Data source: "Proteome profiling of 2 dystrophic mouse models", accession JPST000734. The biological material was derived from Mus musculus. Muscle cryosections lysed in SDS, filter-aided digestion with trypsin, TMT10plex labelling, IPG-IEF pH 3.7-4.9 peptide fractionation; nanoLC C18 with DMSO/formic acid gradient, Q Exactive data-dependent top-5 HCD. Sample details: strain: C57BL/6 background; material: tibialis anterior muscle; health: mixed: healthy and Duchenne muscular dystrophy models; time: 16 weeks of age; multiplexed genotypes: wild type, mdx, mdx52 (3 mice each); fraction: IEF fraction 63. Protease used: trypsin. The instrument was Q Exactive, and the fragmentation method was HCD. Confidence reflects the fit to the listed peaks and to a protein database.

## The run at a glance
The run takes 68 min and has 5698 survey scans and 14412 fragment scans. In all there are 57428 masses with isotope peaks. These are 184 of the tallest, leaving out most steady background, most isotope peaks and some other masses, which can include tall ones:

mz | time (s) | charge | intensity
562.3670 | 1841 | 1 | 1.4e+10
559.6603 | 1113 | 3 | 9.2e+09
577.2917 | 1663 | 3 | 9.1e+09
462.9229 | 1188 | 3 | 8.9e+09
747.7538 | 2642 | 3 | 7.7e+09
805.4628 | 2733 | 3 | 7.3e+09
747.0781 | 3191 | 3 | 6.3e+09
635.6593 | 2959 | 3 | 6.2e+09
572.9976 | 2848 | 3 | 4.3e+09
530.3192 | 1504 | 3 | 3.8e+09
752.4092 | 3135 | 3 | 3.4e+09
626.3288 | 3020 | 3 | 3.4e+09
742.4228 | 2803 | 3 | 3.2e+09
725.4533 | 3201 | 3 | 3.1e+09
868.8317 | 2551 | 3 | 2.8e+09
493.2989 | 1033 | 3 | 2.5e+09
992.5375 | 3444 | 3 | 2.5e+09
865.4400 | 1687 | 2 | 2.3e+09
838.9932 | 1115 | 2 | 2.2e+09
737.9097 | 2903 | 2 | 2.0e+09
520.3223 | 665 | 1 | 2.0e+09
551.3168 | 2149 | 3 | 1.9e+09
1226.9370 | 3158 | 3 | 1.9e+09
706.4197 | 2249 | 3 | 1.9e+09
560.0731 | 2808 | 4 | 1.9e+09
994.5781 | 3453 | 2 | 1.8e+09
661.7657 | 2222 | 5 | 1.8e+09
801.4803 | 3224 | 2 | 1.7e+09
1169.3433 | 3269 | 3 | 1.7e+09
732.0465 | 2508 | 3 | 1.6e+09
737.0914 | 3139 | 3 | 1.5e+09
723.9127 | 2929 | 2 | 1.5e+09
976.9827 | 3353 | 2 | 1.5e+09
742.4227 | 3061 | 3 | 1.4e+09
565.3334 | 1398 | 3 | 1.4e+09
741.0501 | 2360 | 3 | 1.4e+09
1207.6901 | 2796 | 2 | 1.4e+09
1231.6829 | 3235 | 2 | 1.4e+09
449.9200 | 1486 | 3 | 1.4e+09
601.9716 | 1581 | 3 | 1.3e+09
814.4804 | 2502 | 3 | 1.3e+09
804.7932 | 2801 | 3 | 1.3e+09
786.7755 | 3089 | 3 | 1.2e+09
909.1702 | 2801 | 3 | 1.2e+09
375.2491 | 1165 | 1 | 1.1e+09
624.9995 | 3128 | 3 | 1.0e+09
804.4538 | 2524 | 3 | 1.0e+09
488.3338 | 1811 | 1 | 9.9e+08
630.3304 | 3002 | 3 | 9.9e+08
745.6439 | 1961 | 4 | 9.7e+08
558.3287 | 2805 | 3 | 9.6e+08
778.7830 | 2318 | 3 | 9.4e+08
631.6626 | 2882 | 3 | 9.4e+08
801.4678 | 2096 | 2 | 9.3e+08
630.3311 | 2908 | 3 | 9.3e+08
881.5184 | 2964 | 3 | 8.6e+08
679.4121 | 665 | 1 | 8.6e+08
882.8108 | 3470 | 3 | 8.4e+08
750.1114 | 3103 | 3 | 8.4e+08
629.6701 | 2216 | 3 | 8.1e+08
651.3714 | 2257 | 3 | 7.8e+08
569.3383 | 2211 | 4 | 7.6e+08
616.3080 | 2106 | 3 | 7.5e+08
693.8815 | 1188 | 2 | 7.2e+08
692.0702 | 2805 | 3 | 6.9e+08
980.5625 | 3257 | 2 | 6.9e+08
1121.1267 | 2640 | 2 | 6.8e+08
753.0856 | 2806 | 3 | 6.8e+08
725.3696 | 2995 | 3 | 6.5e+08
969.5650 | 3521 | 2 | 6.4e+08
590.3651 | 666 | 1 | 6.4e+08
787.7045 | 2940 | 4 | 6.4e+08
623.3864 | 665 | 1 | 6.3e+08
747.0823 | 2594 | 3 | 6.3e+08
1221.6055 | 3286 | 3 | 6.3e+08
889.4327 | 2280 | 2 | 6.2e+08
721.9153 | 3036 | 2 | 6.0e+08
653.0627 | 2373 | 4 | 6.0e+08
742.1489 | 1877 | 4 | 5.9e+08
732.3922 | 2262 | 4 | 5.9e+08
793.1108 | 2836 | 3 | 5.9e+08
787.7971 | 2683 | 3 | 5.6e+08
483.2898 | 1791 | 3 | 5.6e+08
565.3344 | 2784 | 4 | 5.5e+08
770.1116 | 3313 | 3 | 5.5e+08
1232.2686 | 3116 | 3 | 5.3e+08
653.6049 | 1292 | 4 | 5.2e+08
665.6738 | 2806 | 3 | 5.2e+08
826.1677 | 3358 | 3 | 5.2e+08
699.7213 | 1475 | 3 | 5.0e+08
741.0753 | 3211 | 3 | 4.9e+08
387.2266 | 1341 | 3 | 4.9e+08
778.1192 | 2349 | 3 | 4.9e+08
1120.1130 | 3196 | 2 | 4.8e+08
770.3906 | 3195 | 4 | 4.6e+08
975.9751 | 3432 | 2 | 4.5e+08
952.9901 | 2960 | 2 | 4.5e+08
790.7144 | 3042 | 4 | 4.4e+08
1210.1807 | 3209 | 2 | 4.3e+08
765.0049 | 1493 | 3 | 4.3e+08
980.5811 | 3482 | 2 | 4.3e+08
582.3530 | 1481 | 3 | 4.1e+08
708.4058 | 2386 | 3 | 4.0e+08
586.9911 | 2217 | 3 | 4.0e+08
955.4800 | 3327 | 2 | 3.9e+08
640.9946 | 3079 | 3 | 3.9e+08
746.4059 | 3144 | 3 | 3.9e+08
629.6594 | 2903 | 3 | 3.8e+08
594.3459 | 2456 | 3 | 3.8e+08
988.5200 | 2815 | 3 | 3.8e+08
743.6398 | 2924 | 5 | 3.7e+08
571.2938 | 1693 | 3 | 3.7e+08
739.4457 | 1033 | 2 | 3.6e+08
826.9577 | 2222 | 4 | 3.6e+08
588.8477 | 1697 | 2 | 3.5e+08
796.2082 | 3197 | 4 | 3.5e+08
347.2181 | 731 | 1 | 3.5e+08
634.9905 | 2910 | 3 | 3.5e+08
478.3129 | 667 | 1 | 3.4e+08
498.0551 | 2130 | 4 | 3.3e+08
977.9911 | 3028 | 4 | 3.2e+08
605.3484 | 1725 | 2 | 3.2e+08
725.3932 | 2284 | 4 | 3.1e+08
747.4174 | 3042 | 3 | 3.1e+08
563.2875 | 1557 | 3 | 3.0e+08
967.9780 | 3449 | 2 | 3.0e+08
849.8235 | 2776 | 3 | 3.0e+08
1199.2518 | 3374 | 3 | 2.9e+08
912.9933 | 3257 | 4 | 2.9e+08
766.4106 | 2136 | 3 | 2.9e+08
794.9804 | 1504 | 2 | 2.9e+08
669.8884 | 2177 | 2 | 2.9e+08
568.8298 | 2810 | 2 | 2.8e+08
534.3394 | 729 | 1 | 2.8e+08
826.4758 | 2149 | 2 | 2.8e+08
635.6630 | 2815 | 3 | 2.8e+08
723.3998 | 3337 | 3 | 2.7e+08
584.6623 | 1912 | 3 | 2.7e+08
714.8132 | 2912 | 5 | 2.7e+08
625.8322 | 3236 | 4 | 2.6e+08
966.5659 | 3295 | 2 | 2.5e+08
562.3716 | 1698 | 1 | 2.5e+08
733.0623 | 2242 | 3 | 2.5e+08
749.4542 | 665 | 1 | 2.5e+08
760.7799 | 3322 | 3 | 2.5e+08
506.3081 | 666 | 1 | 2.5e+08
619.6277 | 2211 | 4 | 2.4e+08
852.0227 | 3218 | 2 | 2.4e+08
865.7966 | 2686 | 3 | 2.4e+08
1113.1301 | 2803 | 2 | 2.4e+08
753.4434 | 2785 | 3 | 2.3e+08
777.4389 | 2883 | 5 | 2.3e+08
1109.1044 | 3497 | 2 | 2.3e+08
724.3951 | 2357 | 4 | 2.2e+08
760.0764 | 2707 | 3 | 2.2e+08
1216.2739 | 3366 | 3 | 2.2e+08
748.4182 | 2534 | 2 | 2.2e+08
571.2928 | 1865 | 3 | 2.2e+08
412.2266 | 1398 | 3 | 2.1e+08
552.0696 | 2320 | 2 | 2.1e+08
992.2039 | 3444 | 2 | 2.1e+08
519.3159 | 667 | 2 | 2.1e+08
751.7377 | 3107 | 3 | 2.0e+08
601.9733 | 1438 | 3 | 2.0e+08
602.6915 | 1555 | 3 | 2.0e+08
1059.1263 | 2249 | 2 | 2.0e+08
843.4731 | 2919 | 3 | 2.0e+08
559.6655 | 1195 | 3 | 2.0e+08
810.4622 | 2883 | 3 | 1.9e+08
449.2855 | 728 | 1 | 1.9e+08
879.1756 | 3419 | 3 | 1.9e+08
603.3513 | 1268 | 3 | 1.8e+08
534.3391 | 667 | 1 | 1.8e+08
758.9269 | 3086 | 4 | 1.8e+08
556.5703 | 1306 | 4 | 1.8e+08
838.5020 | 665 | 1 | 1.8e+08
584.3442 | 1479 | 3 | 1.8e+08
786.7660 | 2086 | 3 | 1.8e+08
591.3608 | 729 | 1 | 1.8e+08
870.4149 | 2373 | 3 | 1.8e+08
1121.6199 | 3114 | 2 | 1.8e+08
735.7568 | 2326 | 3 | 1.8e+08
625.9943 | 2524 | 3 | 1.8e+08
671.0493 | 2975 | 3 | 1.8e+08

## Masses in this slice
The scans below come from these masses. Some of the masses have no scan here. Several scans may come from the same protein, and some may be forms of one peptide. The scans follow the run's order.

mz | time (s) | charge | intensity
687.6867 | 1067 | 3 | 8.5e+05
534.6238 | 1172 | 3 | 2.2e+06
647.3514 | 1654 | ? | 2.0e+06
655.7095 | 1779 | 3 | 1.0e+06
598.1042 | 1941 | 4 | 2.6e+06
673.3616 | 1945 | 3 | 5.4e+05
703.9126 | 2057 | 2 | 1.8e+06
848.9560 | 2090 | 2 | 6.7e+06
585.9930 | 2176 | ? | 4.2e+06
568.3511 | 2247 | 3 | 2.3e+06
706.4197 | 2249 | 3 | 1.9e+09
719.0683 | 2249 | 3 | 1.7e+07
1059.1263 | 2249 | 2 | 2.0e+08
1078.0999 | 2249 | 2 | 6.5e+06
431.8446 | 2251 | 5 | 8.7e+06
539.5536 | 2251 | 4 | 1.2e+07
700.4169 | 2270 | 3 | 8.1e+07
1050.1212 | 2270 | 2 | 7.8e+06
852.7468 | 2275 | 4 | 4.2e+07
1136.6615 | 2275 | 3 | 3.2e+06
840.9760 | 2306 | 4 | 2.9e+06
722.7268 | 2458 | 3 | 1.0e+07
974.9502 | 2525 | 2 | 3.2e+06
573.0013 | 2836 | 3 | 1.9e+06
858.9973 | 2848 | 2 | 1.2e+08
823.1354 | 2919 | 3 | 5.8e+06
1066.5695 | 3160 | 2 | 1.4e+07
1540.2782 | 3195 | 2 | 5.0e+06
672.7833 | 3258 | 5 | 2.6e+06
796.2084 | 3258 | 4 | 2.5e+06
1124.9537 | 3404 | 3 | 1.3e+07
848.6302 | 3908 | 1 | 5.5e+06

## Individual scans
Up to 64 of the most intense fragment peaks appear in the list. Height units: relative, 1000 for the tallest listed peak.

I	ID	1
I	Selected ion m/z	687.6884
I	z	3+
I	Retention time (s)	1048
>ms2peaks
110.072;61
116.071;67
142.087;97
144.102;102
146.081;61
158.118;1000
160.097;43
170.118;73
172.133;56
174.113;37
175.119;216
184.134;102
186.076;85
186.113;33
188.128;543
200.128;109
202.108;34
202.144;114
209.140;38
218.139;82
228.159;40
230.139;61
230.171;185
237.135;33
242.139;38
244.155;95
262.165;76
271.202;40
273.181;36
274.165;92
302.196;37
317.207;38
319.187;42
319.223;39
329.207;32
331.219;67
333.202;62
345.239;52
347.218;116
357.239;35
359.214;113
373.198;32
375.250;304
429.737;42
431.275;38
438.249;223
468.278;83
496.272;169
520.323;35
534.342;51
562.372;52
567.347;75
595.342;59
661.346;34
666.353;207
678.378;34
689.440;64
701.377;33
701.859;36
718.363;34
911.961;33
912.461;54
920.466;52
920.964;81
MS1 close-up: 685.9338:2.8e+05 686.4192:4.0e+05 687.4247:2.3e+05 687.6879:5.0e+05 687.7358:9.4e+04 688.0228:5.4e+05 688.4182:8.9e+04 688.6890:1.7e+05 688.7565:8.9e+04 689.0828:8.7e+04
Peptide: [TMT6plex]-EHVM[Oxidation]SEIDNNK[TMT6plex]DR
Chance of being right: 0.90
Could also be: none close
Peak annotations:
175.119: y1
438.249: y5 2+
359.214: b1
496.272: b2
595.342: b3
429.737: y5-NH3 2+
678.378: b4-CH4SO
331.219: a1
468.278: a2
567.347: a3
666.353: precursor-CH4SO 3+
110.072: immonium H
230.171: intact tag

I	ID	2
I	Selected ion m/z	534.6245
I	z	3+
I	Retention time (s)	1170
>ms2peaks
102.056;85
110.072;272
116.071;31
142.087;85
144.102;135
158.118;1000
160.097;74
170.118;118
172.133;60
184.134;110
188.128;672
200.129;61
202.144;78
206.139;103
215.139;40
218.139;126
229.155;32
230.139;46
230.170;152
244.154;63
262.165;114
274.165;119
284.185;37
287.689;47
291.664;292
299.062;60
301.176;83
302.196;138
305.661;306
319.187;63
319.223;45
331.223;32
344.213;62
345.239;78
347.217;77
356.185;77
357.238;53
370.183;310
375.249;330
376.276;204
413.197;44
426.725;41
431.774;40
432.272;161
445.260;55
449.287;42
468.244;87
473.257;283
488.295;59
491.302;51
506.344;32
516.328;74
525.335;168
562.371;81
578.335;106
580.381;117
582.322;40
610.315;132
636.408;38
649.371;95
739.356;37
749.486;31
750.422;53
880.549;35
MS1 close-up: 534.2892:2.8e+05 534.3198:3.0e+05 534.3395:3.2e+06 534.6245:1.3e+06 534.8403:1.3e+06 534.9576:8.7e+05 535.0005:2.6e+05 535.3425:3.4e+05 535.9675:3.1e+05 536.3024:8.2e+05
Peptide: [TMT6plex]-NEHELTASDK[TMT6plex]
Chance of being right: 0.99
Could also be: none close
Peak annotations:
376.276: y1
491.302: y2
578.335: y3
649.371: y4
750.422: y5
344.213: b1
473.257: b2
610.315: b3
305.661: b3 2+
739.356: b4
370.183: b4 2+
426.725: b5 2+
468.244: b6-H2O 2+
445.260: a2
582.322: a3
102.056: immonium E
110.072: immonium H
230.170: intact tag

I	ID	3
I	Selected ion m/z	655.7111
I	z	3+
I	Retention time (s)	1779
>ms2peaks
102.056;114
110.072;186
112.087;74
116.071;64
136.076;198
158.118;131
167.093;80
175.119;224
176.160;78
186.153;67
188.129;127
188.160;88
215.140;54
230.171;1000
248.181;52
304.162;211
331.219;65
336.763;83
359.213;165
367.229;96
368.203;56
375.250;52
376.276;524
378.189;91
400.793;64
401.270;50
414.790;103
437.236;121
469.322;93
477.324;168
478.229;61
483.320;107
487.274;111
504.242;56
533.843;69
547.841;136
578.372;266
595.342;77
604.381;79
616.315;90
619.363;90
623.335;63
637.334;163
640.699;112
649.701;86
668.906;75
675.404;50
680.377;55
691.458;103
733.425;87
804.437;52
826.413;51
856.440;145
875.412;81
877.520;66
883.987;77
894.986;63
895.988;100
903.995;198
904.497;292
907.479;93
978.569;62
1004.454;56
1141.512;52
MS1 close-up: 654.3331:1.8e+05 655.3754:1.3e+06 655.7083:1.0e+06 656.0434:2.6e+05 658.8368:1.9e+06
Peptide: [TMT6plex]-EQETRITGEITTK[TMT6plex] picked at isotope +1
Chance of being right: 0.99
Could also be: none close
Peak annotations:
376.276: y1
477.324: y2
578.372: y3
691.458: y4
877.520: y6
978.569: y7
359.213: b1
487.274: b2
616.315: b3
437.236: b5 2+
637.334: b9 2+
856.440: b5-NH3
331.219: a1
649.701: precursor-NH3 3+
102.056: immonium E
112.087: immonium R-NH3
230.171: intact tag

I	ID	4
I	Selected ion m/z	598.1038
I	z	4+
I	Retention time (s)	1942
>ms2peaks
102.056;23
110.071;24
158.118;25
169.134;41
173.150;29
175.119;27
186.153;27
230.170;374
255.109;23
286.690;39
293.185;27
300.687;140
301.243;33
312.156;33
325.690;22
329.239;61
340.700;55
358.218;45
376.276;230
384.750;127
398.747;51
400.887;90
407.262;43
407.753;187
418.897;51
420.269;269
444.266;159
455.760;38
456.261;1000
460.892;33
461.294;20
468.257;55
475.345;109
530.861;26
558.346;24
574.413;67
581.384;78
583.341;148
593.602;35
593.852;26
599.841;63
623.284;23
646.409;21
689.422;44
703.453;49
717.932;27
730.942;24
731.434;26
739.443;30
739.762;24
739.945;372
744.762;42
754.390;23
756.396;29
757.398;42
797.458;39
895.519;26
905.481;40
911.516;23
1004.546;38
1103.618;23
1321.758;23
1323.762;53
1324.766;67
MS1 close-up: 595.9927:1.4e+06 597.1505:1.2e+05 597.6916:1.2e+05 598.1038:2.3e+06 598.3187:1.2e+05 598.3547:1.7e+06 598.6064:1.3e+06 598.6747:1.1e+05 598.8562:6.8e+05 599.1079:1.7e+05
Peptide: [TMT6plex]-VDRPVDTSETK[TMT6plex]EVVK[TMT6plex]
Chance of being right: 0.99
Could also be: none close
Peak annotations:
376.276: y1
475.345: y2
574.413: y3
703.453: y4
530.861: y5 2+
581.384: y6 2+
689.422: y8 2+
739.945: y9 2+
797.458: y10 2+
895.519: y12 2+
329.239: b1
444.266: b2
300.687: b3 2+
398.747: b5 2+
911.516: b6
456.261: b6 2+
730.942: y9-H2O 2+
731.434: y9-NH3 2+
583.341: b3-NH3
340.700: b4-NH3 2+
301.243: a1
593.602: precursor-H2O 4+
593.852: precursor-NH3 4+
312.156: PVD internal
468.257: DRPV internal
102.056: immonium E
230.170: intact tag

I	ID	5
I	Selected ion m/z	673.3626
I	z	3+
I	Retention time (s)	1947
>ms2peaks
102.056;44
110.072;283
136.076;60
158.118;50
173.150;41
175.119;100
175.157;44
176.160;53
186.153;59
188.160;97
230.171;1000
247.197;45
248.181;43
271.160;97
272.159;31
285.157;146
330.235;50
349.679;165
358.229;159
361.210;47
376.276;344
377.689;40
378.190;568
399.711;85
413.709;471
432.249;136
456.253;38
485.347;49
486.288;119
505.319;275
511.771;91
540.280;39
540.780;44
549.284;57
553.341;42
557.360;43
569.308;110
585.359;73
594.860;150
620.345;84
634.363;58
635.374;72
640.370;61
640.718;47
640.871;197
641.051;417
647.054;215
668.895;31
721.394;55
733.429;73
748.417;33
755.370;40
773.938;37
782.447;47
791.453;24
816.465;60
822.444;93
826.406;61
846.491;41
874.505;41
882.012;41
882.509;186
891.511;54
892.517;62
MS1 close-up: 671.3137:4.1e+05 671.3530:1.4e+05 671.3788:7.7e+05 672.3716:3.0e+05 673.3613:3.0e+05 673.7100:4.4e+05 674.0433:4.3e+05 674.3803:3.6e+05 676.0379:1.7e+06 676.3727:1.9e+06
Peptide: [TMT6plex]-MAHEGALTGVTTDQ[Deamidated]K[TMT6plex]
Chance of being right: 0.99
Could also be: none close
Peak annotations:
376.276: y1
505.319: y2
620.345: y3
721.394: y4
822.444: y5
361.210: b1
432.249: b2
569.308: b3
285.157: b3 2+
349.679: b4 2+
755.370: b5
378.190: b5 2+
826.406: b6
413.709: b6 2+
549.284: b9 2+
511.771: b8-H2O 2+
540.280: b9-H2O 2+
272.159: LTG internal
102.056: immonium E
110.072: immonium H
230.171: intact tag
540.780: b9-H2O 2+ 13C

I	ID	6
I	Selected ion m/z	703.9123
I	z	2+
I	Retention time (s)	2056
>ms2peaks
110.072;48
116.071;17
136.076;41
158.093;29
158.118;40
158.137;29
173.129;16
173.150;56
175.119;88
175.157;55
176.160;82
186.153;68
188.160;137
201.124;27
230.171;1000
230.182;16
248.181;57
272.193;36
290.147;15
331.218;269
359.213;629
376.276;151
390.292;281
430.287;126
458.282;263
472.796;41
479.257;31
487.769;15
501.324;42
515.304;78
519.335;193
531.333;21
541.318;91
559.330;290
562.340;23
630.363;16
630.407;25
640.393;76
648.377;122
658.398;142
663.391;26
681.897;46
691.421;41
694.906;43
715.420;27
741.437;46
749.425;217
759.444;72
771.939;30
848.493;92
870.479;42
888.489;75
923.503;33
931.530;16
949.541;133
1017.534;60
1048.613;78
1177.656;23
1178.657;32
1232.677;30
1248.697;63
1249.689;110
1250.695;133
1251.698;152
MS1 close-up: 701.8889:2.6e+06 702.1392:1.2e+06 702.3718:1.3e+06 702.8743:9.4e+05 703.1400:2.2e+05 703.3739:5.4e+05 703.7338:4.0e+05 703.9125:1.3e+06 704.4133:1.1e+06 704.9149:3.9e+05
Peptide: [TMT6plex]-EVTVTEE[Methyl]K[TMT6plex]
Chance of being right: 0.90
Could also be: none close
Peak annotations:
376.276: y1
519.335: y2
648.377: y3
749.425: y4
848.493: y5
949.541: y6
1048.613: y7
359.213: b1
458.282: b2
559.330: b3
658.398: b4
759.444: b5
888.489: b6
501.324: y2-H2O
630.363: y3-H2O
931.530: y6-H2O
541.318: b3-H2O
640.393: b4-H2O
741.437: b5-H2O
870.479: b6-H2O
331.218: a1
430.287: a2
531.333: a3
630.407: a4
694.906: precursor-H2O 2+
173.129: VT-CO internal
201.124: VT internal
230.171: intact tag

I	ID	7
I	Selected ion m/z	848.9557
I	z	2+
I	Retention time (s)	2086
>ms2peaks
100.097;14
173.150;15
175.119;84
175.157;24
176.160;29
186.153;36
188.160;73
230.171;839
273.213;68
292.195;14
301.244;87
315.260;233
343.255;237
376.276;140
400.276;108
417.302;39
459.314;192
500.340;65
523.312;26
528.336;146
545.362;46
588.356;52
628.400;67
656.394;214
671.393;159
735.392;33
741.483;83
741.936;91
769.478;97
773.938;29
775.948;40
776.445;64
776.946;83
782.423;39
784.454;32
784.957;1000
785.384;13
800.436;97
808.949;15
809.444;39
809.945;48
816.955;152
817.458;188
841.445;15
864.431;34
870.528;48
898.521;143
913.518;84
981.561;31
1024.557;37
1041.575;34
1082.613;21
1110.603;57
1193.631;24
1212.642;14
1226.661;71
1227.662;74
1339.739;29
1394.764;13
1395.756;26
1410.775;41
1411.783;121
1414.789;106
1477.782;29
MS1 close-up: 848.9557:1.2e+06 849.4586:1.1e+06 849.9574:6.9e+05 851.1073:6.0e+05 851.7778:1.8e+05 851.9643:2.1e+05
Peptide: [TMT6plex]-IGQQIEM[Oxidation]EM[Oxidation]K[TMT6plex]
Chance of being right: 0.99
Could also be: none close
Peak annotations:
376.276: y1
523.312: y2
343.255: b1
400.276: b2
528.336: b3
656.394: b4
769.478: b5
898.521: b6
459.314: y2-CH4SO
588.356: y3-CH4SO
735.392: y4-CH4SO
864.431: y5-CH4SO
981.561: b7-CH4SO
1110.603: b8-CH4SO
315.260: a1
500.340: a3
628.400: a4
741.483: a5
870.528: a6
816.955: precursor-CH4SO 2+
230.171: intact tag
817.458: precursor-CH4SO 2+ 13C

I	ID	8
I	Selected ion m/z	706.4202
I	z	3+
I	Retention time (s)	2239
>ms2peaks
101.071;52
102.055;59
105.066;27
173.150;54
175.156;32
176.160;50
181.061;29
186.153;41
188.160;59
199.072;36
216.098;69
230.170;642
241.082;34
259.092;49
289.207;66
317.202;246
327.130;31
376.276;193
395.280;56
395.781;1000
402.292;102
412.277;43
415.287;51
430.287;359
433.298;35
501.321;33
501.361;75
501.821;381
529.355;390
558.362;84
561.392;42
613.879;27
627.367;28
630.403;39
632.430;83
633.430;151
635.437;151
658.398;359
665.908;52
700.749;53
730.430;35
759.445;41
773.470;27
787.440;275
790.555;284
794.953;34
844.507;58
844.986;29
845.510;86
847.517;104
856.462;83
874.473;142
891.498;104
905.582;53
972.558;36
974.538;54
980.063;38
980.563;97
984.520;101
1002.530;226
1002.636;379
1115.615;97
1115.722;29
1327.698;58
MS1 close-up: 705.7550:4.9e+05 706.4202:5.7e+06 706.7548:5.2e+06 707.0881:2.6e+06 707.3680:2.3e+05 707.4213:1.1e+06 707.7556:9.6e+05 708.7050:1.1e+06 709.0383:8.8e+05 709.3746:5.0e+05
Peptide: [TMT6plex]-SLVEESQLPDGK[TMT6plex]K[TMT6plex]
Chance of being right: 0.98
Could also be: none close
Peak annotations:
376.276: y1
790.555: y3
395.781: y3 2+
905.582: y4
1002.636: y5
501.821: y5 2+
1115.722: y6
558.362: y6 2+
665.908: y8 2+
730.430: y9 2+
794.953: y10 2+
317.202: b1
430.287: b2
529.355: b3
658.398: b4
787.440: b5
874.473: b6
1002.530: b7
1115.615: b8
1327.698: b10
613.879: y7-NH3 2+
412.277: b2-H2O
856.462: b6-H2O
984.520: b7-H2O
289.207: a1
402.292: a2
501.361: a3
630.403: a4
759.445: a5
974.538: a7
700.749: precursor-NH3 3+
216.098: SQ internal
241.082: EE-H2O internal
259.092: EE internal
415.287: GK[TMT6plex] internal
627.367: PDGK[TMT6plex] internal
101.071: immonium Q
102.055: immonium E
230.170: intact tag

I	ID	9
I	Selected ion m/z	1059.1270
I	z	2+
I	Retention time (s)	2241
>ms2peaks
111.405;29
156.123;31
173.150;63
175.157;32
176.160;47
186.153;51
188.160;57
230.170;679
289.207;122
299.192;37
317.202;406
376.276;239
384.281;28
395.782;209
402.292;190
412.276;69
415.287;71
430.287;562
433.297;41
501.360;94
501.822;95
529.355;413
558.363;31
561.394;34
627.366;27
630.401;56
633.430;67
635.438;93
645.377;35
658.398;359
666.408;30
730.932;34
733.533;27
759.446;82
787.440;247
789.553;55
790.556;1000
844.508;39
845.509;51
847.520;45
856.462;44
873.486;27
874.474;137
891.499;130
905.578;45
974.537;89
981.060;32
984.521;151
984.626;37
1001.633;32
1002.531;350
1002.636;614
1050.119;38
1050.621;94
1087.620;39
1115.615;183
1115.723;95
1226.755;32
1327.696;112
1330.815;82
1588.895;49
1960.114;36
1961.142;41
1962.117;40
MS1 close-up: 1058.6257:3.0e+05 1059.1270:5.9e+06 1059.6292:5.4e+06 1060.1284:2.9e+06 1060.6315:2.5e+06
Same neutral mass as scan 8, in a different charge state and at about the same time. The peaks in common include that scan's b8, b10, y1, y3, y4, y5, y6 and y6 2+.
Peptide: [TMT6plex]-SLVEESQLPDGK[TMT6plex]K[TMT6plex]
Chance of being right: 0.99
Could also be: none close
Peak annotations:
376.276: y1
733.533: y2
790.556: y3
905.578: y4
1002.636: y5
1115.723: y6
558.363: y6 2+
1330.815: y8
1588.895: y10
317.202: b1
430.287: b2
529.355: b3
658.398: b4
787.440: b5
874.474: b6
1002.531: b7
1115.615: b8
1327.696: b10
984.626: y5-H2O
1226.755: y7-NH3
412.276: b2-H2O
856.462: b6-H2O
984.521: b7-H2O
289.207: a1
402.292: a2
501.360: a3
630.401: a4
759.446: a5
974.537: a7
1087.620: a8
1050.119: precursor-H2O 2+
1050.621: precursor-NH3 2+
415.287: GK[TMT6plex] internal
627.366: PDGK[TMT6plex] internal
230.170: intact tag

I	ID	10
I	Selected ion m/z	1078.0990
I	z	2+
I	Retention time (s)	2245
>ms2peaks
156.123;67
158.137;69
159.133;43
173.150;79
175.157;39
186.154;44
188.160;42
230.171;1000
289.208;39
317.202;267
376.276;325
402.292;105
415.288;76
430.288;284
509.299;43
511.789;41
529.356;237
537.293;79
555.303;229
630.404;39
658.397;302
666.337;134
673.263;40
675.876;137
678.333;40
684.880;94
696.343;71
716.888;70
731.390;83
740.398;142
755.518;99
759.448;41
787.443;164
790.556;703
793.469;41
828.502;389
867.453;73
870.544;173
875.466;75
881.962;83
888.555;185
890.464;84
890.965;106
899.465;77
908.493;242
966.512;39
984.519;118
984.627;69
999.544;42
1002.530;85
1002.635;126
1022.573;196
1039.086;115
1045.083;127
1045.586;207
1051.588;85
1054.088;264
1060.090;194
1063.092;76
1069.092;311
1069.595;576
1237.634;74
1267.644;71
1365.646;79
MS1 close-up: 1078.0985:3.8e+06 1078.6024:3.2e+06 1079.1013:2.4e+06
Relative to scan 9, this peptide measures about 37.94 Da heavier. Shared peaks include scan 9's b1, b2, b3, b4, b5, b7, y1 and y3. Moved by the same mass: that scan's b10 to 1365.646.
Peptide: [TMT6plex]-SLVEESQLPDGK[TMT6plex]K[TMT6plex], carrying a calcium ion in place of two protons (+37.947 Da) at an undetermined site
Chance of being right: 0.90
Could also be: none close
Peak annotations:
376.276: y1
790.556: y3
684.880: y8 2+
317.202: b1
430.288: b2
529.356: b3
658.397: b4
787.443: b5
1002.530: b7
1365.646: b10
890.464: b12 2+
1022.573: y5-H2O
675.876: y8-H2O 2+
740.398: y9-H2O 2+
984.519: b7-H2O
289.208: a1
402.292: a2
630.404: a4
759.448: a5
1069.092: precursor-H2O 2+
1069.595: precursor-NH3 2+
415.288: GK[TMT6plex] internal
230.171: intact tag
890.965: b12 2+ 13C

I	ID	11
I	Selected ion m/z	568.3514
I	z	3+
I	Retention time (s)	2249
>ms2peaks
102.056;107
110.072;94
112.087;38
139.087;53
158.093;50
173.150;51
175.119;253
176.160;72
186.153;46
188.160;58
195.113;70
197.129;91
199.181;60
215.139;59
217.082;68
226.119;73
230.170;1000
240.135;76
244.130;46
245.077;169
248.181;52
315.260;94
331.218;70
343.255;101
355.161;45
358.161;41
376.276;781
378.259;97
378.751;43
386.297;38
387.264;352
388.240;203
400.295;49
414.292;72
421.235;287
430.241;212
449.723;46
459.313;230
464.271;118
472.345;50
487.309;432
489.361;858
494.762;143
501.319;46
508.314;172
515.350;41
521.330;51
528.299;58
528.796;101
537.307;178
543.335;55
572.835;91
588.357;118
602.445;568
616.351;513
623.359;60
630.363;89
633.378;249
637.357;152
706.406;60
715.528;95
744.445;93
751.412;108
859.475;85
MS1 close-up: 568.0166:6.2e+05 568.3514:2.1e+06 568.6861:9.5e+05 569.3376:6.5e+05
Peptide: TGVEK[TMT6plex]DEIILK[TMT6plex]
Chance of being right: 0.99
Could also be: none close
Peak annotations:
376.276: y1
489.361: y2
602.445: y3
715.528: y4
744.445: b5
859.475: b6
430.241: b6 2+
494.762: b7 2+
240.135: b3-H2O
421.235: b6-H2O 2+
358.161: DEI internal
102.056: immonium E
230.170: intact tag

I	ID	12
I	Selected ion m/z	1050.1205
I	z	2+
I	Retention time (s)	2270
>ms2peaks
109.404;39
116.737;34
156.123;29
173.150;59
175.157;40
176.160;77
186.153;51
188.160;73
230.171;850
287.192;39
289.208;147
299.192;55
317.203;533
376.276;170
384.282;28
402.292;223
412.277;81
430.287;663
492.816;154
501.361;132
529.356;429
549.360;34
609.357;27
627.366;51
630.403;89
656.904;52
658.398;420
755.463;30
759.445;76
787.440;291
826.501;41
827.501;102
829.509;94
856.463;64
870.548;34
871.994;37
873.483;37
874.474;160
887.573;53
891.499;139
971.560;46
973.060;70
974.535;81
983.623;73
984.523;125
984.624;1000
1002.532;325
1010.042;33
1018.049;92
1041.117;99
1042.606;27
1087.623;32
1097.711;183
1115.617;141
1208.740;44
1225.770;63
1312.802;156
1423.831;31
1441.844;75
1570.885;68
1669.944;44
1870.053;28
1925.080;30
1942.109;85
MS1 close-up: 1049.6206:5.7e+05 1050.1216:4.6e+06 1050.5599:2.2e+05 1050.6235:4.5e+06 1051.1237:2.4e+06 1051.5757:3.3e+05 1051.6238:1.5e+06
Compared with scan 8, this peptide measures about 18.01 Da lighter. Recurring here: that scan's b2, b3, b4, b5, b6, b7, b8 and y1. Moved by the same mass, divided by the ion's charge: that scan's y4 to 887.573, y5 to 984.624, y6 to 1097.711, y6 2+ to 549.360, y8 2+ to 656.904.
Peptide: [TMT6plex]-SLVEESQLPD[Dehydrated]GK[TMT6plex]K[TMT6plex]
Chance of being right: 0.90
Could also be: none close
Peak annotations:
376.276: y1
887.573: y4
984.624: y5
1097.711: y6
549.360: y6 2+
1225.770: y7
1312.802: y8
656.904: y8 2+
1441.844: y9
1570.885: y10
1669.944: y11
317.203: b1
430.287: b2
529.356: b3
658.398: b4
787.440: b5
874.474: b6
1002.532: b7
1115.617: b8
870.548: y4-NH3
1208.740: y7-NH3
1423.831: y9-H2O
412.277: b2-H2O
856.463: b6-H2O
984.523: b7-H2O
289.208: a1
402.292: a2
501.361: a3
630.403: a4
759.445: a5
974.535: a7
1087.623: a8
1041.117: precursor-H2O 2+
609.357: PD[Dehydrated]GK[TMT6plex] internal
230.171: intact tag

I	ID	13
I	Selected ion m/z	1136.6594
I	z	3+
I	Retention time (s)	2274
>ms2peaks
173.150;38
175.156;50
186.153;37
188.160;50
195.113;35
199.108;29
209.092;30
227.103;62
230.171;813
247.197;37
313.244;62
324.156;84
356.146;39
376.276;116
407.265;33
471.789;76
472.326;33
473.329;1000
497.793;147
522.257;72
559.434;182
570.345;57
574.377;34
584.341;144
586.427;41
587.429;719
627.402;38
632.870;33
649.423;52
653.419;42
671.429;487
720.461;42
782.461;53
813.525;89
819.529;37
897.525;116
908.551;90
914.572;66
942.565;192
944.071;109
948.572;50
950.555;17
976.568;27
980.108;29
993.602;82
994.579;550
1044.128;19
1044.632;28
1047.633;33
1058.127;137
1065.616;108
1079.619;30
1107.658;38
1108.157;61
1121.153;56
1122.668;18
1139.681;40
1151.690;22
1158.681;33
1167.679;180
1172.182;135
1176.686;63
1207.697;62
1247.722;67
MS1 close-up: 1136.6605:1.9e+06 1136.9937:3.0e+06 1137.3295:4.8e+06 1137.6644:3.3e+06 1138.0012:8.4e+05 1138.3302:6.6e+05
Peptide: [TMT6plex]-K[TMT6plex]PEEPQPPPK[TMT6plex]AVEVEAPPEPTPK[TMT6plex]
Chance of being right: 0.99
Could also be: none close
Peak annotations:
376.276: y1
473.329: y2
574.377: y3
671.429: y4
897.525: y6
994.579: y7
497.793: y7 2+
1065.616: y8
1121.153: y17 2+
587.429: b1
813.525: b3
407.265: b3 2+
942.565: b4
471.789: b4 2+
1167.679: b6
584.341: b6 2+
632.870: b7 2+
908.551: b10 2+
944.071: b11 2+
993.602: b12 2+
1058.127: b13 2+
1107.658: b14 2+
1172.182: b15 2+
1207.697: b16 2+
653.419: y4-H2O
782.461: y5-H2O
976.568: y7-H2O
559.434: a1
914.572: a4
1139.681: a6
195.113: PP internal
199.108: PT internal
209.092: PE-H2O internal
227.103: PE internal
324.156: PPE internal
356.146: PEE internal
522.257: PPEPT internal
649.423: PPPK[TMT6plex] internal
720.461: PPPK[TMT6plex]A internal
819.529: PPPK[TMT6plex]AV internal
230.171: intact tag
1108.157: b14 2+ 13C

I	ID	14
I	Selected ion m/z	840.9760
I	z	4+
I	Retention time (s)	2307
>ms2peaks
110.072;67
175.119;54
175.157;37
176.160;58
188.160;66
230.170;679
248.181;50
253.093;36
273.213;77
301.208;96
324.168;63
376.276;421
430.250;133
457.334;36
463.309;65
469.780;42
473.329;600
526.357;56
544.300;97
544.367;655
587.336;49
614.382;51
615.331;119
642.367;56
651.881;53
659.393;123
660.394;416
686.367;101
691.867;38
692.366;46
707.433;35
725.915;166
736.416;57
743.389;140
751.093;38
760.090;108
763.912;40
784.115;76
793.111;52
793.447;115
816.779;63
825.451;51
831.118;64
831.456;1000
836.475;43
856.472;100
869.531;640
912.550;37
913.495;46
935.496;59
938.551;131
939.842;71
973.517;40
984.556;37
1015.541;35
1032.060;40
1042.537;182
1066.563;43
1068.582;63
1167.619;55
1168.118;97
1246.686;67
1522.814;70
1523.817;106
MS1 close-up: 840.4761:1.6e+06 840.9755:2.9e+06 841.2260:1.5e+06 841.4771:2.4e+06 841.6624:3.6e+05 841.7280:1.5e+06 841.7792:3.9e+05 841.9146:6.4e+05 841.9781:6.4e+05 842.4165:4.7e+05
Peptide: [TMT6plex]-AENAAGIGEPSRATPPTK[TMT6plex]AVDPIDAPK[TMT6plex]
Chance of being right: 0.99
Could also be: none close
Peak annotations:
376.276: y1
473.329: y2
544.367: y3
659.393: y4
869.531: y6
984.556: y7
660.394: y15 3+
301.208: b1
430.250: b2
615.331: b4
686.367: b5
743.389: b6
856.472: b7
913.495: b8
1042.537: b9
691.867: b12 2+
736.416: b18 3+
760.090: b19 3+
793.111: b20 3+
1246.686: b21 2+
831.456: b21 3+
939.842: b24 3+
526.357: y3-H2O
642.367: y4-NH3
273.213: a1
587.336: a4
836.475: precursor-H2O 4+
230.170: intact tag
692.366: b12 2+ 13C
793.447: b20 3+ 13C

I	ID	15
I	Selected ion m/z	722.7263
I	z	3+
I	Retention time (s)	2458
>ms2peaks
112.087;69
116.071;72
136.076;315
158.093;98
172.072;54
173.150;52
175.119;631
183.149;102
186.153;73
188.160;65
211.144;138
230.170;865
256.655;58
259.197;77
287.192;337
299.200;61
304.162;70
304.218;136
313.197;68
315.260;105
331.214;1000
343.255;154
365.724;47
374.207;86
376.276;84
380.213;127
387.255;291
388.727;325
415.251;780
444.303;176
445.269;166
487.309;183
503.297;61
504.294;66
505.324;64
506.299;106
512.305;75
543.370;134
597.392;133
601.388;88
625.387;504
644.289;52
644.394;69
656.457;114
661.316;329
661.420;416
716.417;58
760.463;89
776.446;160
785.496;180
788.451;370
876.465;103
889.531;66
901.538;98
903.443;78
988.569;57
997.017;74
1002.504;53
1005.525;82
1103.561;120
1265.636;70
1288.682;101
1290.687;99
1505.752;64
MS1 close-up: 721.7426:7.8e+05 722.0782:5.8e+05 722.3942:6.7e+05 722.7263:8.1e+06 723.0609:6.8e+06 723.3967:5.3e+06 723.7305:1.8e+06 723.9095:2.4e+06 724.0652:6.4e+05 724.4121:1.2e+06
Peptide: [TMT6plex]-GQPLYLSC[Carbamidomethyl]ELN[Deamidated]K[TMT6plex]ER
Chance of being right: 0.99
Could also be: none close
Peak annotations:
175.119: y1
304.162: y2
661.420: y3
331.214: y3 2+
776.446: y4
388.727: y4 2+
889.531: y5
445.269: y5 2+
1265.636: y8
876.465: y12 2+
287.192: b1
415.251: b2
512.305: b3
625.387: b4
788.451: b5
901.538: b6
988.569: b7
1505.752: b11
158.093: y1-NH3
644.394: y3-NH3
380.213: y4-NH3 2+
259.197: a1
387.255: a2
597.392: a4
183.149: PL-CO internal
211.144: PL internal
374.207: PLY internal
487.309: K[TMT6plex]E internal
112.087: immonium R-NH3
136.076: immonium Y
230.170: intact tag

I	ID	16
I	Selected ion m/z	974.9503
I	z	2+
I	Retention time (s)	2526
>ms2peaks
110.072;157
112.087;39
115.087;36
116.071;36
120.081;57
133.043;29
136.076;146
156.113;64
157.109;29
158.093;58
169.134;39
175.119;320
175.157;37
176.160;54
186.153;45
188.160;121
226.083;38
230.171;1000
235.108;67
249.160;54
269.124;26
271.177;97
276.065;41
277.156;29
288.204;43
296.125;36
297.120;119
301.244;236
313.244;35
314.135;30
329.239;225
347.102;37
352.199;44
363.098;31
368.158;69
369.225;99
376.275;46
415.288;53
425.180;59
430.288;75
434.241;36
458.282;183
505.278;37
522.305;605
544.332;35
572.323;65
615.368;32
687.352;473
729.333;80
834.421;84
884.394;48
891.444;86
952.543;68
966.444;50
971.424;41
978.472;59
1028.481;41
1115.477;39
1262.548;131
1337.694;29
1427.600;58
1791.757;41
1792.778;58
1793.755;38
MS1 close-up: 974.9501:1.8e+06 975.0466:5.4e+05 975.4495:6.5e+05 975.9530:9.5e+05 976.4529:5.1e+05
Peptide: [TMT6plex]-VENDFGSSSC[Carbamidomethyl]DAYLR
Chance of being right: 0.99
Could also be: none close
Peak annotations:
175.119: y1
288.204: y2
522.305: y4
884.394: y7
971.424: y8
1115.477: y10
1262.548: y11
329.239: b1
458.282: b2
572.323: b3
687.352: b4
834.421: b5
891.444: b6
978.472: b7
1427.600: b11
157.109: y1-H2O
158.093: y1-NH3
271.177: y2-NH3
434.241: y3-NH3
505.278: y4-NH3
301.244: a1
430.288: a2
544.332: a3
966.444: precursor-NH3 2+
235.108: AY internal
249.160: YL-CO internal
276.065: C[Carbamidomethyl]D internal
277.156: YL internal
347.102: C[Carbamidomethyl]DA internal
363.098: SC[Carbamidomethyl]D internal
112.087: immonium R-NH3
120.081: immonium F
133.043: immonium C(cam)
136.076: immonium Y
230.171: intact tag

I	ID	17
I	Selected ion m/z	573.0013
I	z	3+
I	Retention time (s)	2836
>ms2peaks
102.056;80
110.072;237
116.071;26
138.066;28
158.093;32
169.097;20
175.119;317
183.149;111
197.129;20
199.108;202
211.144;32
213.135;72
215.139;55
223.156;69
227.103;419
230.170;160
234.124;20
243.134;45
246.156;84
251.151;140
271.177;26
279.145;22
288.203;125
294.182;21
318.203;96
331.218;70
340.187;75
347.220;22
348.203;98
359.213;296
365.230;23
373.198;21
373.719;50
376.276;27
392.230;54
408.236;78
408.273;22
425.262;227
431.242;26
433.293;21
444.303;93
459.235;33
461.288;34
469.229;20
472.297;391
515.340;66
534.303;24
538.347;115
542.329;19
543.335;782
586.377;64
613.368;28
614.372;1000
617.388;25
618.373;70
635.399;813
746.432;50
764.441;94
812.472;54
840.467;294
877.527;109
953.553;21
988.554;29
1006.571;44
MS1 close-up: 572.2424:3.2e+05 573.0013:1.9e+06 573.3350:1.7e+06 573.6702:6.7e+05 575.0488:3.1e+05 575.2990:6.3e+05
Peptide: [TMT6plex]-EIAAPELEPLHLR
Chance of being right: 0.99
Could also be: none close
Peak annotations:
175.119: y1
288.203: y2
425.262: y3
213.135: y3 2+
538.347: y4
635.399: y5
318.203: y5 2+
764.441: y6
877.527: y7
1006.571: y8
359.213: b1
472.297: b2
543.335: b3
614.372: b4
840.467: b6
953.553: b7
158.093: y1-NH3
271.177: y2-NH3
408.236: y3-NH3
618.373: y5-NH3
746.432: y6-H2O
373.719: y6-H2O 2+
988.554: y8-H2O
331.218: a1
444.303: a2
515.340: a3
586.377: a4
812.472: a6
169.097: AP internal
183.149: PL-CO internal
199.108: PE-CO internal
211.144: PL internal
215.139: EL-CO internal
223.156: LH-CO internal
227.103: PE internal
243.134: EL internal
251.151: LH internal
340.187: PEL internal
348.203: PLH internal
461.288: PLHL internal
469.229: PELE internal
102.056: immonium E
110.072: immonium H
230.170: intact tag

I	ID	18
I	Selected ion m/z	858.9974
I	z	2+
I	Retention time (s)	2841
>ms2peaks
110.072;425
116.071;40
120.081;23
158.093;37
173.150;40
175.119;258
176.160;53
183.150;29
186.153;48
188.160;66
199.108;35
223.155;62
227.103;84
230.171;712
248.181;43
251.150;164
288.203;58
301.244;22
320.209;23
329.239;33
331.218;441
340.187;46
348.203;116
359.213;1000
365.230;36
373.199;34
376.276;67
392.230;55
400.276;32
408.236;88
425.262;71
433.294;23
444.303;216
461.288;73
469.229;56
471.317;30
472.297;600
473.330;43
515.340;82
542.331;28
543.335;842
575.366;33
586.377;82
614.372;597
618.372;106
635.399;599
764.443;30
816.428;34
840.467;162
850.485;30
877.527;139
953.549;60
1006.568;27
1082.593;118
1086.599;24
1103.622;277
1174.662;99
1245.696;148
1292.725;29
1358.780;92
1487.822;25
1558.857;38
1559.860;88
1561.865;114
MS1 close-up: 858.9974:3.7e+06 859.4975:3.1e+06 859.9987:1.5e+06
The same neutral mass as scan 17, at another charge and at about the same time. Shared peaks include scan 17's b7, y1, y2, y3, y5, y6, y7 and y8.
Peptide: [TMT6plex]-EIAAPELEPLHLR
Chance of being right: 0.99
Could also be: none close
Peak annotations:
175.119: y1
288.203: y2
425.262: y3
635.399: y5
764.443: y6
877.527: y7
1006.568: y8
1103.622: y9
1174.662: y10
1245.696: y11
1358.780: y12
359.213: b1
472.297: b2
543.335: b3
614.372: b4
840.467: b6
953.549: b7
1082.593: b8
1292.725: b10
158.093: y1-NH3
408.236: y3-NH3
618.372: y5-NH3
1086.599: y9-NH3
331.218: a1
444.303: a2
515.340: a3
586.377: a4
850.485: precursor-NH3 2+
199.108: PE-CO internal
223.155: LH-CO internal
227.103: PE internal
251.150: LH internal
340.187: PEL internal
348.203: PLH internal
461.288: PLHL internal
469.229: PELE internal
110.072: immonium H
230.171: intact tag

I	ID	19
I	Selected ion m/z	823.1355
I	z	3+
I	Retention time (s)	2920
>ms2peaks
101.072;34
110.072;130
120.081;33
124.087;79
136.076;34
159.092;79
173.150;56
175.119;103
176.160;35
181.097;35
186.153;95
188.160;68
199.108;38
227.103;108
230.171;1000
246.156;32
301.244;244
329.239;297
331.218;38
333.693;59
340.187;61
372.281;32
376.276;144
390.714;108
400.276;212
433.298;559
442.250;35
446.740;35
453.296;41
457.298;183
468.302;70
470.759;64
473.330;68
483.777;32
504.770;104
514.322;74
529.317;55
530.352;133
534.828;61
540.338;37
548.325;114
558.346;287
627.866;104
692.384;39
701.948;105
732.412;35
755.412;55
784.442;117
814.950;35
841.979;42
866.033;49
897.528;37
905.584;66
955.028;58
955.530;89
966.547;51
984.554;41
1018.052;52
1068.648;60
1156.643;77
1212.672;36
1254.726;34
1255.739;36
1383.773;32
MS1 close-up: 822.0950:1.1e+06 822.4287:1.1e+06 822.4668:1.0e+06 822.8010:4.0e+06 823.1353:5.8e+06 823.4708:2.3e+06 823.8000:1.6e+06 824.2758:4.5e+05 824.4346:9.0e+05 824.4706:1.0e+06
Peptide: [TMT6plex]-VAGTPELSVEWYK[TMT6plex]DGK[TMT6plex] picked at isotope +1
Chance of being right: 0.99
Could also be: none close
Peak annotations:
376.276: y1
433.298: y2
548.325: y3
905.584: y4
453.296: y4 2+
1068.648: y5
534.828: y5 2+
1254.726: y6
627.866: y6 2+
1383.773: y7
692.384: y7 2+
841.979: y10 2+
955.028: y12 2+
329.239: b1
400.276: b2
457.298: b3
558.346: b4
784.442: b6
897.528: b7
984.554: b8
1212.672: b10
540.338: b4-H2O
966.547: b8-H2O
301.244: a1
372.281: a2
530.352: a4
181.097: TP-H2O internal
199.108: TP internal
227.103: PE internal
340.187: PEL internal
136.076: immonium Y
159.092: immonium W
230.171: intact tag
955.530: y12 2+ 13C
1255.739: y6 13C

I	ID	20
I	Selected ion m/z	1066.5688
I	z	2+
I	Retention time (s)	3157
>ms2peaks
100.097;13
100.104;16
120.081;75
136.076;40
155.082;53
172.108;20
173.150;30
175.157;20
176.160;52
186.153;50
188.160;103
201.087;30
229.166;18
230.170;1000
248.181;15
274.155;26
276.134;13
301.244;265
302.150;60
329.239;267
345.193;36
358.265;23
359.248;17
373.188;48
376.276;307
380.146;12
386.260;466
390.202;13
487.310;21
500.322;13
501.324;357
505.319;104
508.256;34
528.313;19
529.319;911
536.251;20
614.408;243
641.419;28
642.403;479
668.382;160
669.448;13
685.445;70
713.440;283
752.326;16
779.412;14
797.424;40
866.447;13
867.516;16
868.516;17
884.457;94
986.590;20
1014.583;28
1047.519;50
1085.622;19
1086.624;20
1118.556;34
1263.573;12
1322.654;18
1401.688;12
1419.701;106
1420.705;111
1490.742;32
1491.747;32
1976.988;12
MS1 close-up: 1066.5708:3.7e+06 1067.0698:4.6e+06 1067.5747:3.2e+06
Peptide: [TMT6plex]-VGE[Methyl]IAPGFAYSEYEK[TMT6plex]
Chance of being right: 0.90
Could also be: none close
Peak annotations:
376.276: y1
505.319: y2
668.382: y3
797.424: y4
884.457: y5
1047.519: y6
1118.556: y7
1322.654: y9
1419.701: y10
1490.742: y11
329.239: b1
386.260: b2
529.319: b3
642.403: b4
713.440: b5
867.516: b7
1014.583: b8
1085.622: b9
359.248: y1-NH3
487.310: y2-H2O
779.412: y4-H2O
866.447: y5-H2O
1401.688: y10-H2O
301.244: a1
358.265: a2
501.324: a3
614.408: a4
685.445: a5
986.590: a8
155.082: PG internal
201.087: GE[Methyl] internal
276.134: GFA internal
302.150: PGF internal
373.188: APGF internal
380.146: YSE internal
536.251: PGFAY internal
120.081: immonium F
136.076: immonium Y
230.170: intact tag
868.516: b7 13C
1086.624: b9 13C
1420.705: y10 13C
1491.747: y11 13C

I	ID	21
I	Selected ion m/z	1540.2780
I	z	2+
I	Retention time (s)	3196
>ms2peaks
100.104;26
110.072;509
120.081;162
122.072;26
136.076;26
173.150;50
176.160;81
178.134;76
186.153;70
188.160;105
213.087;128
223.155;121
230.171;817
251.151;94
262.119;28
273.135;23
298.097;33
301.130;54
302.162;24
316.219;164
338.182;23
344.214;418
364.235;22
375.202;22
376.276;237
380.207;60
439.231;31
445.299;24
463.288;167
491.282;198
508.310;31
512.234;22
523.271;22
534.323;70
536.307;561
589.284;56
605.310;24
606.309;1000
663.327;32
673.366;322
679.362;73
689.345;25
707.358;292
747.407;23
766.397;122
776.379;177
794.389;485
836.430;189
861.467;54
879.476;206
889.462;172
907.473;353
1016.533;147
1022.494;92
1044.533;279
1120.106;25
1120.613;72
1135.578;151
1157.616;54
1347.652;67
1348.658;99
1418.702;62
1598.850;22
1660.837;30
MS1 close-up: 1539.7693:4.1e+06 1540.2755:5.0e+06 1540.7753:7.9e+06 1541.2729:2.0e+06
Peptide: [TMT6plex]-NFDTSLHIFNLEAPDIGEYHC[Carbamidomethyl]K[TMT6plex] picked at isotope +1
Chance of being right: 0.99
Could also be: none close
Peak annotations:
376.276: y1
536.307: y2
673.366: y3
836.430: y4
1022.494: y6
1135.578: y7
1347.652: y9
344.214: b1
491.282: b2
606.309: b3
707.358: b4
794.389: b5
907.473: b6
1044.533: b7
1157.616: b8
589.284: b3-NH3
689.345: b4-H2O
776.379: b5-H2O
889.462: b6-H2O
316.219: a1
463.288: a2
679.362: a4
766.397: a5
879.476: a6
1016.533: a7
213.087: PD internal
223.155: LH-CO internal
251.151: LH internal
262.119: FN internal
273.135: YH-CO internal
298.097: HC[Carbamidomethyl] internal
301.130: YH internal
338.182: SLH internal
364.235: LHI internal
375.202: IFN internal
439.231: TSLH internal
512.234: PDIGE internal
110.072: immonium H
120.081: immonium F
136.076: immonium Y
230.171: intact tag
1348.658: y9 13C

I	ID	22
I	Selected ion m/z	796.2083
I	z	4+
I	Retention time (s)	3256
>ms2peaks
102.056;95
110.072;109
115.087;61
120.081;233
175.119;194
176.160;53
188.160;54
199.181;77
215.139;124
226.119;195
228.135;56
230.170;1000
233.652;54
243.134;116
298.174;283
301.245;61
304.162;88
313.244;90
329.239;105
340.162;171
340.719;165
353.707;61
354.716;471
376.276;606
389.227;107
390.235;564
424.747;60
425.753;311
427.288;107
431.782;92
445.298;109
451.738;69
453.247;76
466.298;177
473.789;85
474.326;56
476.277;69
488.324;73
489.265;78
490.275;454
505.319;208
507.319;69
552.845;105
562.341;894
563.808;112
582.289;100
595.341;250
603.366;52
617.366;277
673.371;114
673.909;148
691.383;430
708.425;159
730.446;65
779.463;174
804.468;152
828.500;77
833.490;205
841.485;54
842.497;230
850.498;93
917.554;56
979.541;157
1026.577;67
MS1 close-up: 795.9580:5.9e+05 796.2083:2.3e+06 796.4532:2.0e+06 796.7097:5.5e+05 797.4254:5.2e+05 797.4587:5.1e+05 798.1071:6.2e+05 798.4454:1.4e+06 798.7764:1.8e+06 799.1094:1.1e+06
Peptide: [TMT6plex]-VHELAAEFISK[TMT6plex]PQNLEILEGEK[TMT6plex]
Chance of being right: 0.99
Could also be: none close
Peak annotations:
376.276: y1
505.319: y2
562.341: y3
691.383: y4
804.468: y5
917.554: y6
329.239: b1
466.298: b2
233.652: b2 2+
595.341: b3
298.174: b3 2+
708.425: b4
354.716: b4 2+
779.463: b5
390.235: b5 2+
850.498: b6
425.753: b6 2+
979.541: b7
490.275: b7 2+
563.808: b8 2+
842.497: b11 2+
673.371: y4-H2O
833.490: b11-H2O 2+
301.245: a1
215.139: EL-CO internal
226.119: PQ internal
228.135: NL internal
243.134: EL internal
340.162: PQN internal
427.288: SK[TMT6plex]-H2O internal
445.298: SK[TMT6plex] internal
453.247: PQNL internal
582.289: PQNLE internal
102.056: immonium E
110.072: immonium H
120.081: immonium F
230.170: intact tag

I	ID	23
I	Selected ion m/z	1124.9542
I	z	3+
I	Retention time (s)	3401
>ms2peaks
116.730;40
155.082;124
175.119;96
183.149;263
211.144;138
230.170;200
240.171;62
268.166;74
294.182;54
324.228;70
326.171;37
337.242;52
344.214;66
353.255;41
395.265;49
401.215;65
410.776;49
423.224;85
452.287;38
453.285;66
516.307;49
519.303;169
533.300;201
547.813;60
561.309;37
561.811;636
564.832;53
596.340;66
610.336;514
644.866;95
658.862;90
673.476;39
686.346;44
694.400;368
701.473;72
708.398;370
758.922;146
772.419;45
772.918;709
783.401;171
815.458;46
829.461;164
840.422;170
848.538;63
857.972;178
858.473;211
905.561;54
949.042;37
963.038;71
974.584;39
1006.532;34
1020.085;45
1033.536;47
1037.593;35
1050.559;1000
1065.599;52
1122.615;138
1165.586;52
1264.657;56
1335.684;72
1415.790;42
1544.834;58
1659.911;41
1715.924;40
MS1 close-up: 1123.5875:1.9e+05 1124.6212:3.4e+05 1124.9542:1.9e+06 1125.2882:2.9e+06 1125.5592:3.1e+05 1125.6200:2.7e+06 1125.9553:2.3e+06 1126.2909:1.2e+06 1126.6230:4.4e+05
Peptide: [TMT6plex]-NK[TMT6plex]FGC[Carbamidomethyl]GPPVEIGPILAVDPLGPPTSPER
Chance of being right: 0.99
Could also be: none close
Peak annotations:
175.119: y1
401.215: y3
686.346: y6
783.401: y7
840.422: y8
1050.559: y10
1165.586: y11
1264.657: y12
1335.684: y13
1715.924: y17
858.473: y17 2+
344.214: b1
701.473: b2
848.538: b3
905.561: b4
453.285: b4 2+
1065.599: b5
533.300: b5 2+
1122.615: b6
561.811: b6 2+
610.336: b7 2+
658.862: b8 2+
1415.790: b9
708.398: b9 2+
1544.834: b10
772.918: b10 2+
829.461: b11 2+
857.972: b12 2+
963.038: b14 2+
1033.536: y10-NH3
673.476: a2
1037.593: a5
155.082: GP internal
183.149: PI-CO internal
211.144: PI internal
268.166: IGP internal
294.182: PPV internal
324.228: PIL internal
326.171: PVE internal
395.265: PILA internal
423.224: PPVE internal
230.170: intact tag

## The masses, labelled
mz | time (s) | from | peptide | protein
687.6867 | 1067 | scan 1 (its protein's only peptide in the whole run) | [TMT6plex]-EHVM[Oxidation]SEIDNNK[TMT6plex]DR | Nucb2 (rests on one peptide)
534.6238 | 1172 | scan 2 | [TMT6plex]-NEHELTASDK[TMT6plex] | Ttn
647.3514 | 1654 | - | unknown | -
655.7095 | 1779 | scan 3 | [TMT6plex]-EQETRITGEITTK[TMT6plex] picked at isotope +1 | Ttn
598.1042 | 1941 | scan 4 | [TMT6plex]-VDRPVDTSETK[TMT6plex]EVVK[TMT6plex] | Ttn
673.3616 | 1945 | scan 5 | [TMT6plex]-MAHEGALTGVTTDQ[Deamidated]K[TMT6plex] | Ttn
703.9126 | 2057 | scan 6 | [TMT6plex]-EVTVTEE[Methyl]K[TMT6plex] | Ttn
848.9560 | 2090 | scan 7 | [TMT6plex]-IGQQIEM[Oxidation]EM[Oxidation]K[TMT6plex] | Ttn
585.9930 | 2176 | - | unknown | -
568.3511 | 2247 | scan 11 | TGVEK[TMT6plex]DEIILK[TMT6plex] | Ttn
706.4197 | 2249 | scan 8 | [TMT6plex]-SLVEESQLPDGK[TMT6plex]K[TMT6plex] | Ttn
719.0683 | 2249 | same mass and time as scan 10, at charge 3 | [TMT6plex]-SLVEESQLPDGK[TMT6plex]K[TMT6plex], carrying a calcium ion in place of two protons (+37.947 Da) at an undetermined site | Ttn
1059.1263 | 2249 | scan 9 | [TMT6plex]-SLVEESQLPDGK[TMT6plex]K[TMT6plex] | Ttn
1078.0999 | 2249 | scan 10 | [TMT6plex]-SLVEESQLPDGK[TMT6plex]K[TMT6plex] plus a calcium ion in place of two protons (+37.947 Da), site not determined | Ttn
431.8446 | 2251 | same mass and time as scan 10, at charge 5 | [TMT6plex]-SLVEESQLPDGK[TMT6plex]K[TMT6plex] + a calcium ion in place of two protons (+37.947 Da) (site open) | Ttn
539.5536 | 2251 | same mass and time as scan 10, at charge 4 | [TMT6plex]-SLVEESQLPDGK[TMT6plex]K[TMT6plex], carrying a calcium ion in place of two protons (+37.947 Da) at an undetermined site | Ttn
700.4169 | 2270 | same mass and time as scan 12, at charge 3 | [TMT6plex]-SLVEESQLPD[Dehydrated]GK[TMT6plex]K[TMT6plex] | Ttn
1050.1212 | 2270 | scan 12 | [TMT6plex]-SLVEESQLPD[Dehydrated]GK[TMT6plex]K[TMT6plex] | Ttn
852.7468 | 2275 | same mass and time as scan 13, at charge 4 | [TMT6plex]-K[TMT6plex]PEEPQPPPK[TMT6plex]AVEVEAPPEPTPK[TMT6plex] | Ttn
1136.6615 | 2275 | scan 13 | [TMT6plex]-K[TMT6plex]PEEPQPPPK[TMT6plex]AVEVEAPPEPTPK[TMT6plex] | Ttn
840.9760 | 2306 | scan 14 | [TMT6plex]-AENAAGIGEPSRATPPTK[TMT6plex]AVDPIDAPK[TMT6plex] | Ttn
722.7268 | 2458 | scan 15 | [TMT6plex]-GQPLYLSC[Carbamidomethyl]ELN[Deamidated]K[TMT6plex]ER | Ttn
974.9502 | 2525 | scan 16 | [TMT6plex]-VENDFGSSSC[Carbamidomethyl]DAYLR | Ttn
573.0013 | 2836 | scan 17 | [TMT6plex]-EIAAPELEPLHLR | Ttn
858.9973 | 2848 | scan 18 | [TMT6plex]-EIAAPELEPLHLR | Ttn
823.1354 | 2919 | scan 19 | [TMT6plex]-VAGTPELSVEWYK[TMT6plex]DGK[TMT6plex] picked at isotope +1 | Ttn
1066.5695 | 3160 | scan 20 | [TMT6plex]-VGE[Methyl]IAPGFAYSEYEK[TMT6plex] | Ttn
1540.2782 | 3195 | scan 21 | [TMT6plex]-NFDTSLHIFNLEAPDIGEYHC[Carbamidomethyl]K[TMT6plex] picked at isotope +1 | Ttn
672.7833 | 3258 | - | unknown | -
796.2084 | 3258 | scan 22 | [TMT6plex]-VHELAAEFISK[TMT6plex]PQNLEILEGEK[TMT6plex] | Ttn
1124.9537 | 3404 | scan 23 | [TMT6plex]-NK[TMT6plex]FGC[Carbamidomethyl]GPPVEIGPILAVDPLGPPTSPER | Ttn
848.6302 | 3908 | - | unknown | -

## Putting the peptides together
- Scans 2, 3, 4, 5, 6, 7, 8, 9, 10, 11, 12, 13, 14, 15, 16, 17, 18, 19, 20, 21, 22 and 23: 18 peptides of Titin (Ttn, A2ASS6). These scans cover residues 533-545, 1204-1218, 1677-1689, 1805-1817, 1828-1842, 1970-1984, 3450-3459, 6103-6117, 6348-6357, 6615-6630, 7398-7419, 10592-10599, 12765-12787, 13016-13029, 13462-13472, 14336-14357, 16445-16471 and 17062-17089 of its 35213 residues.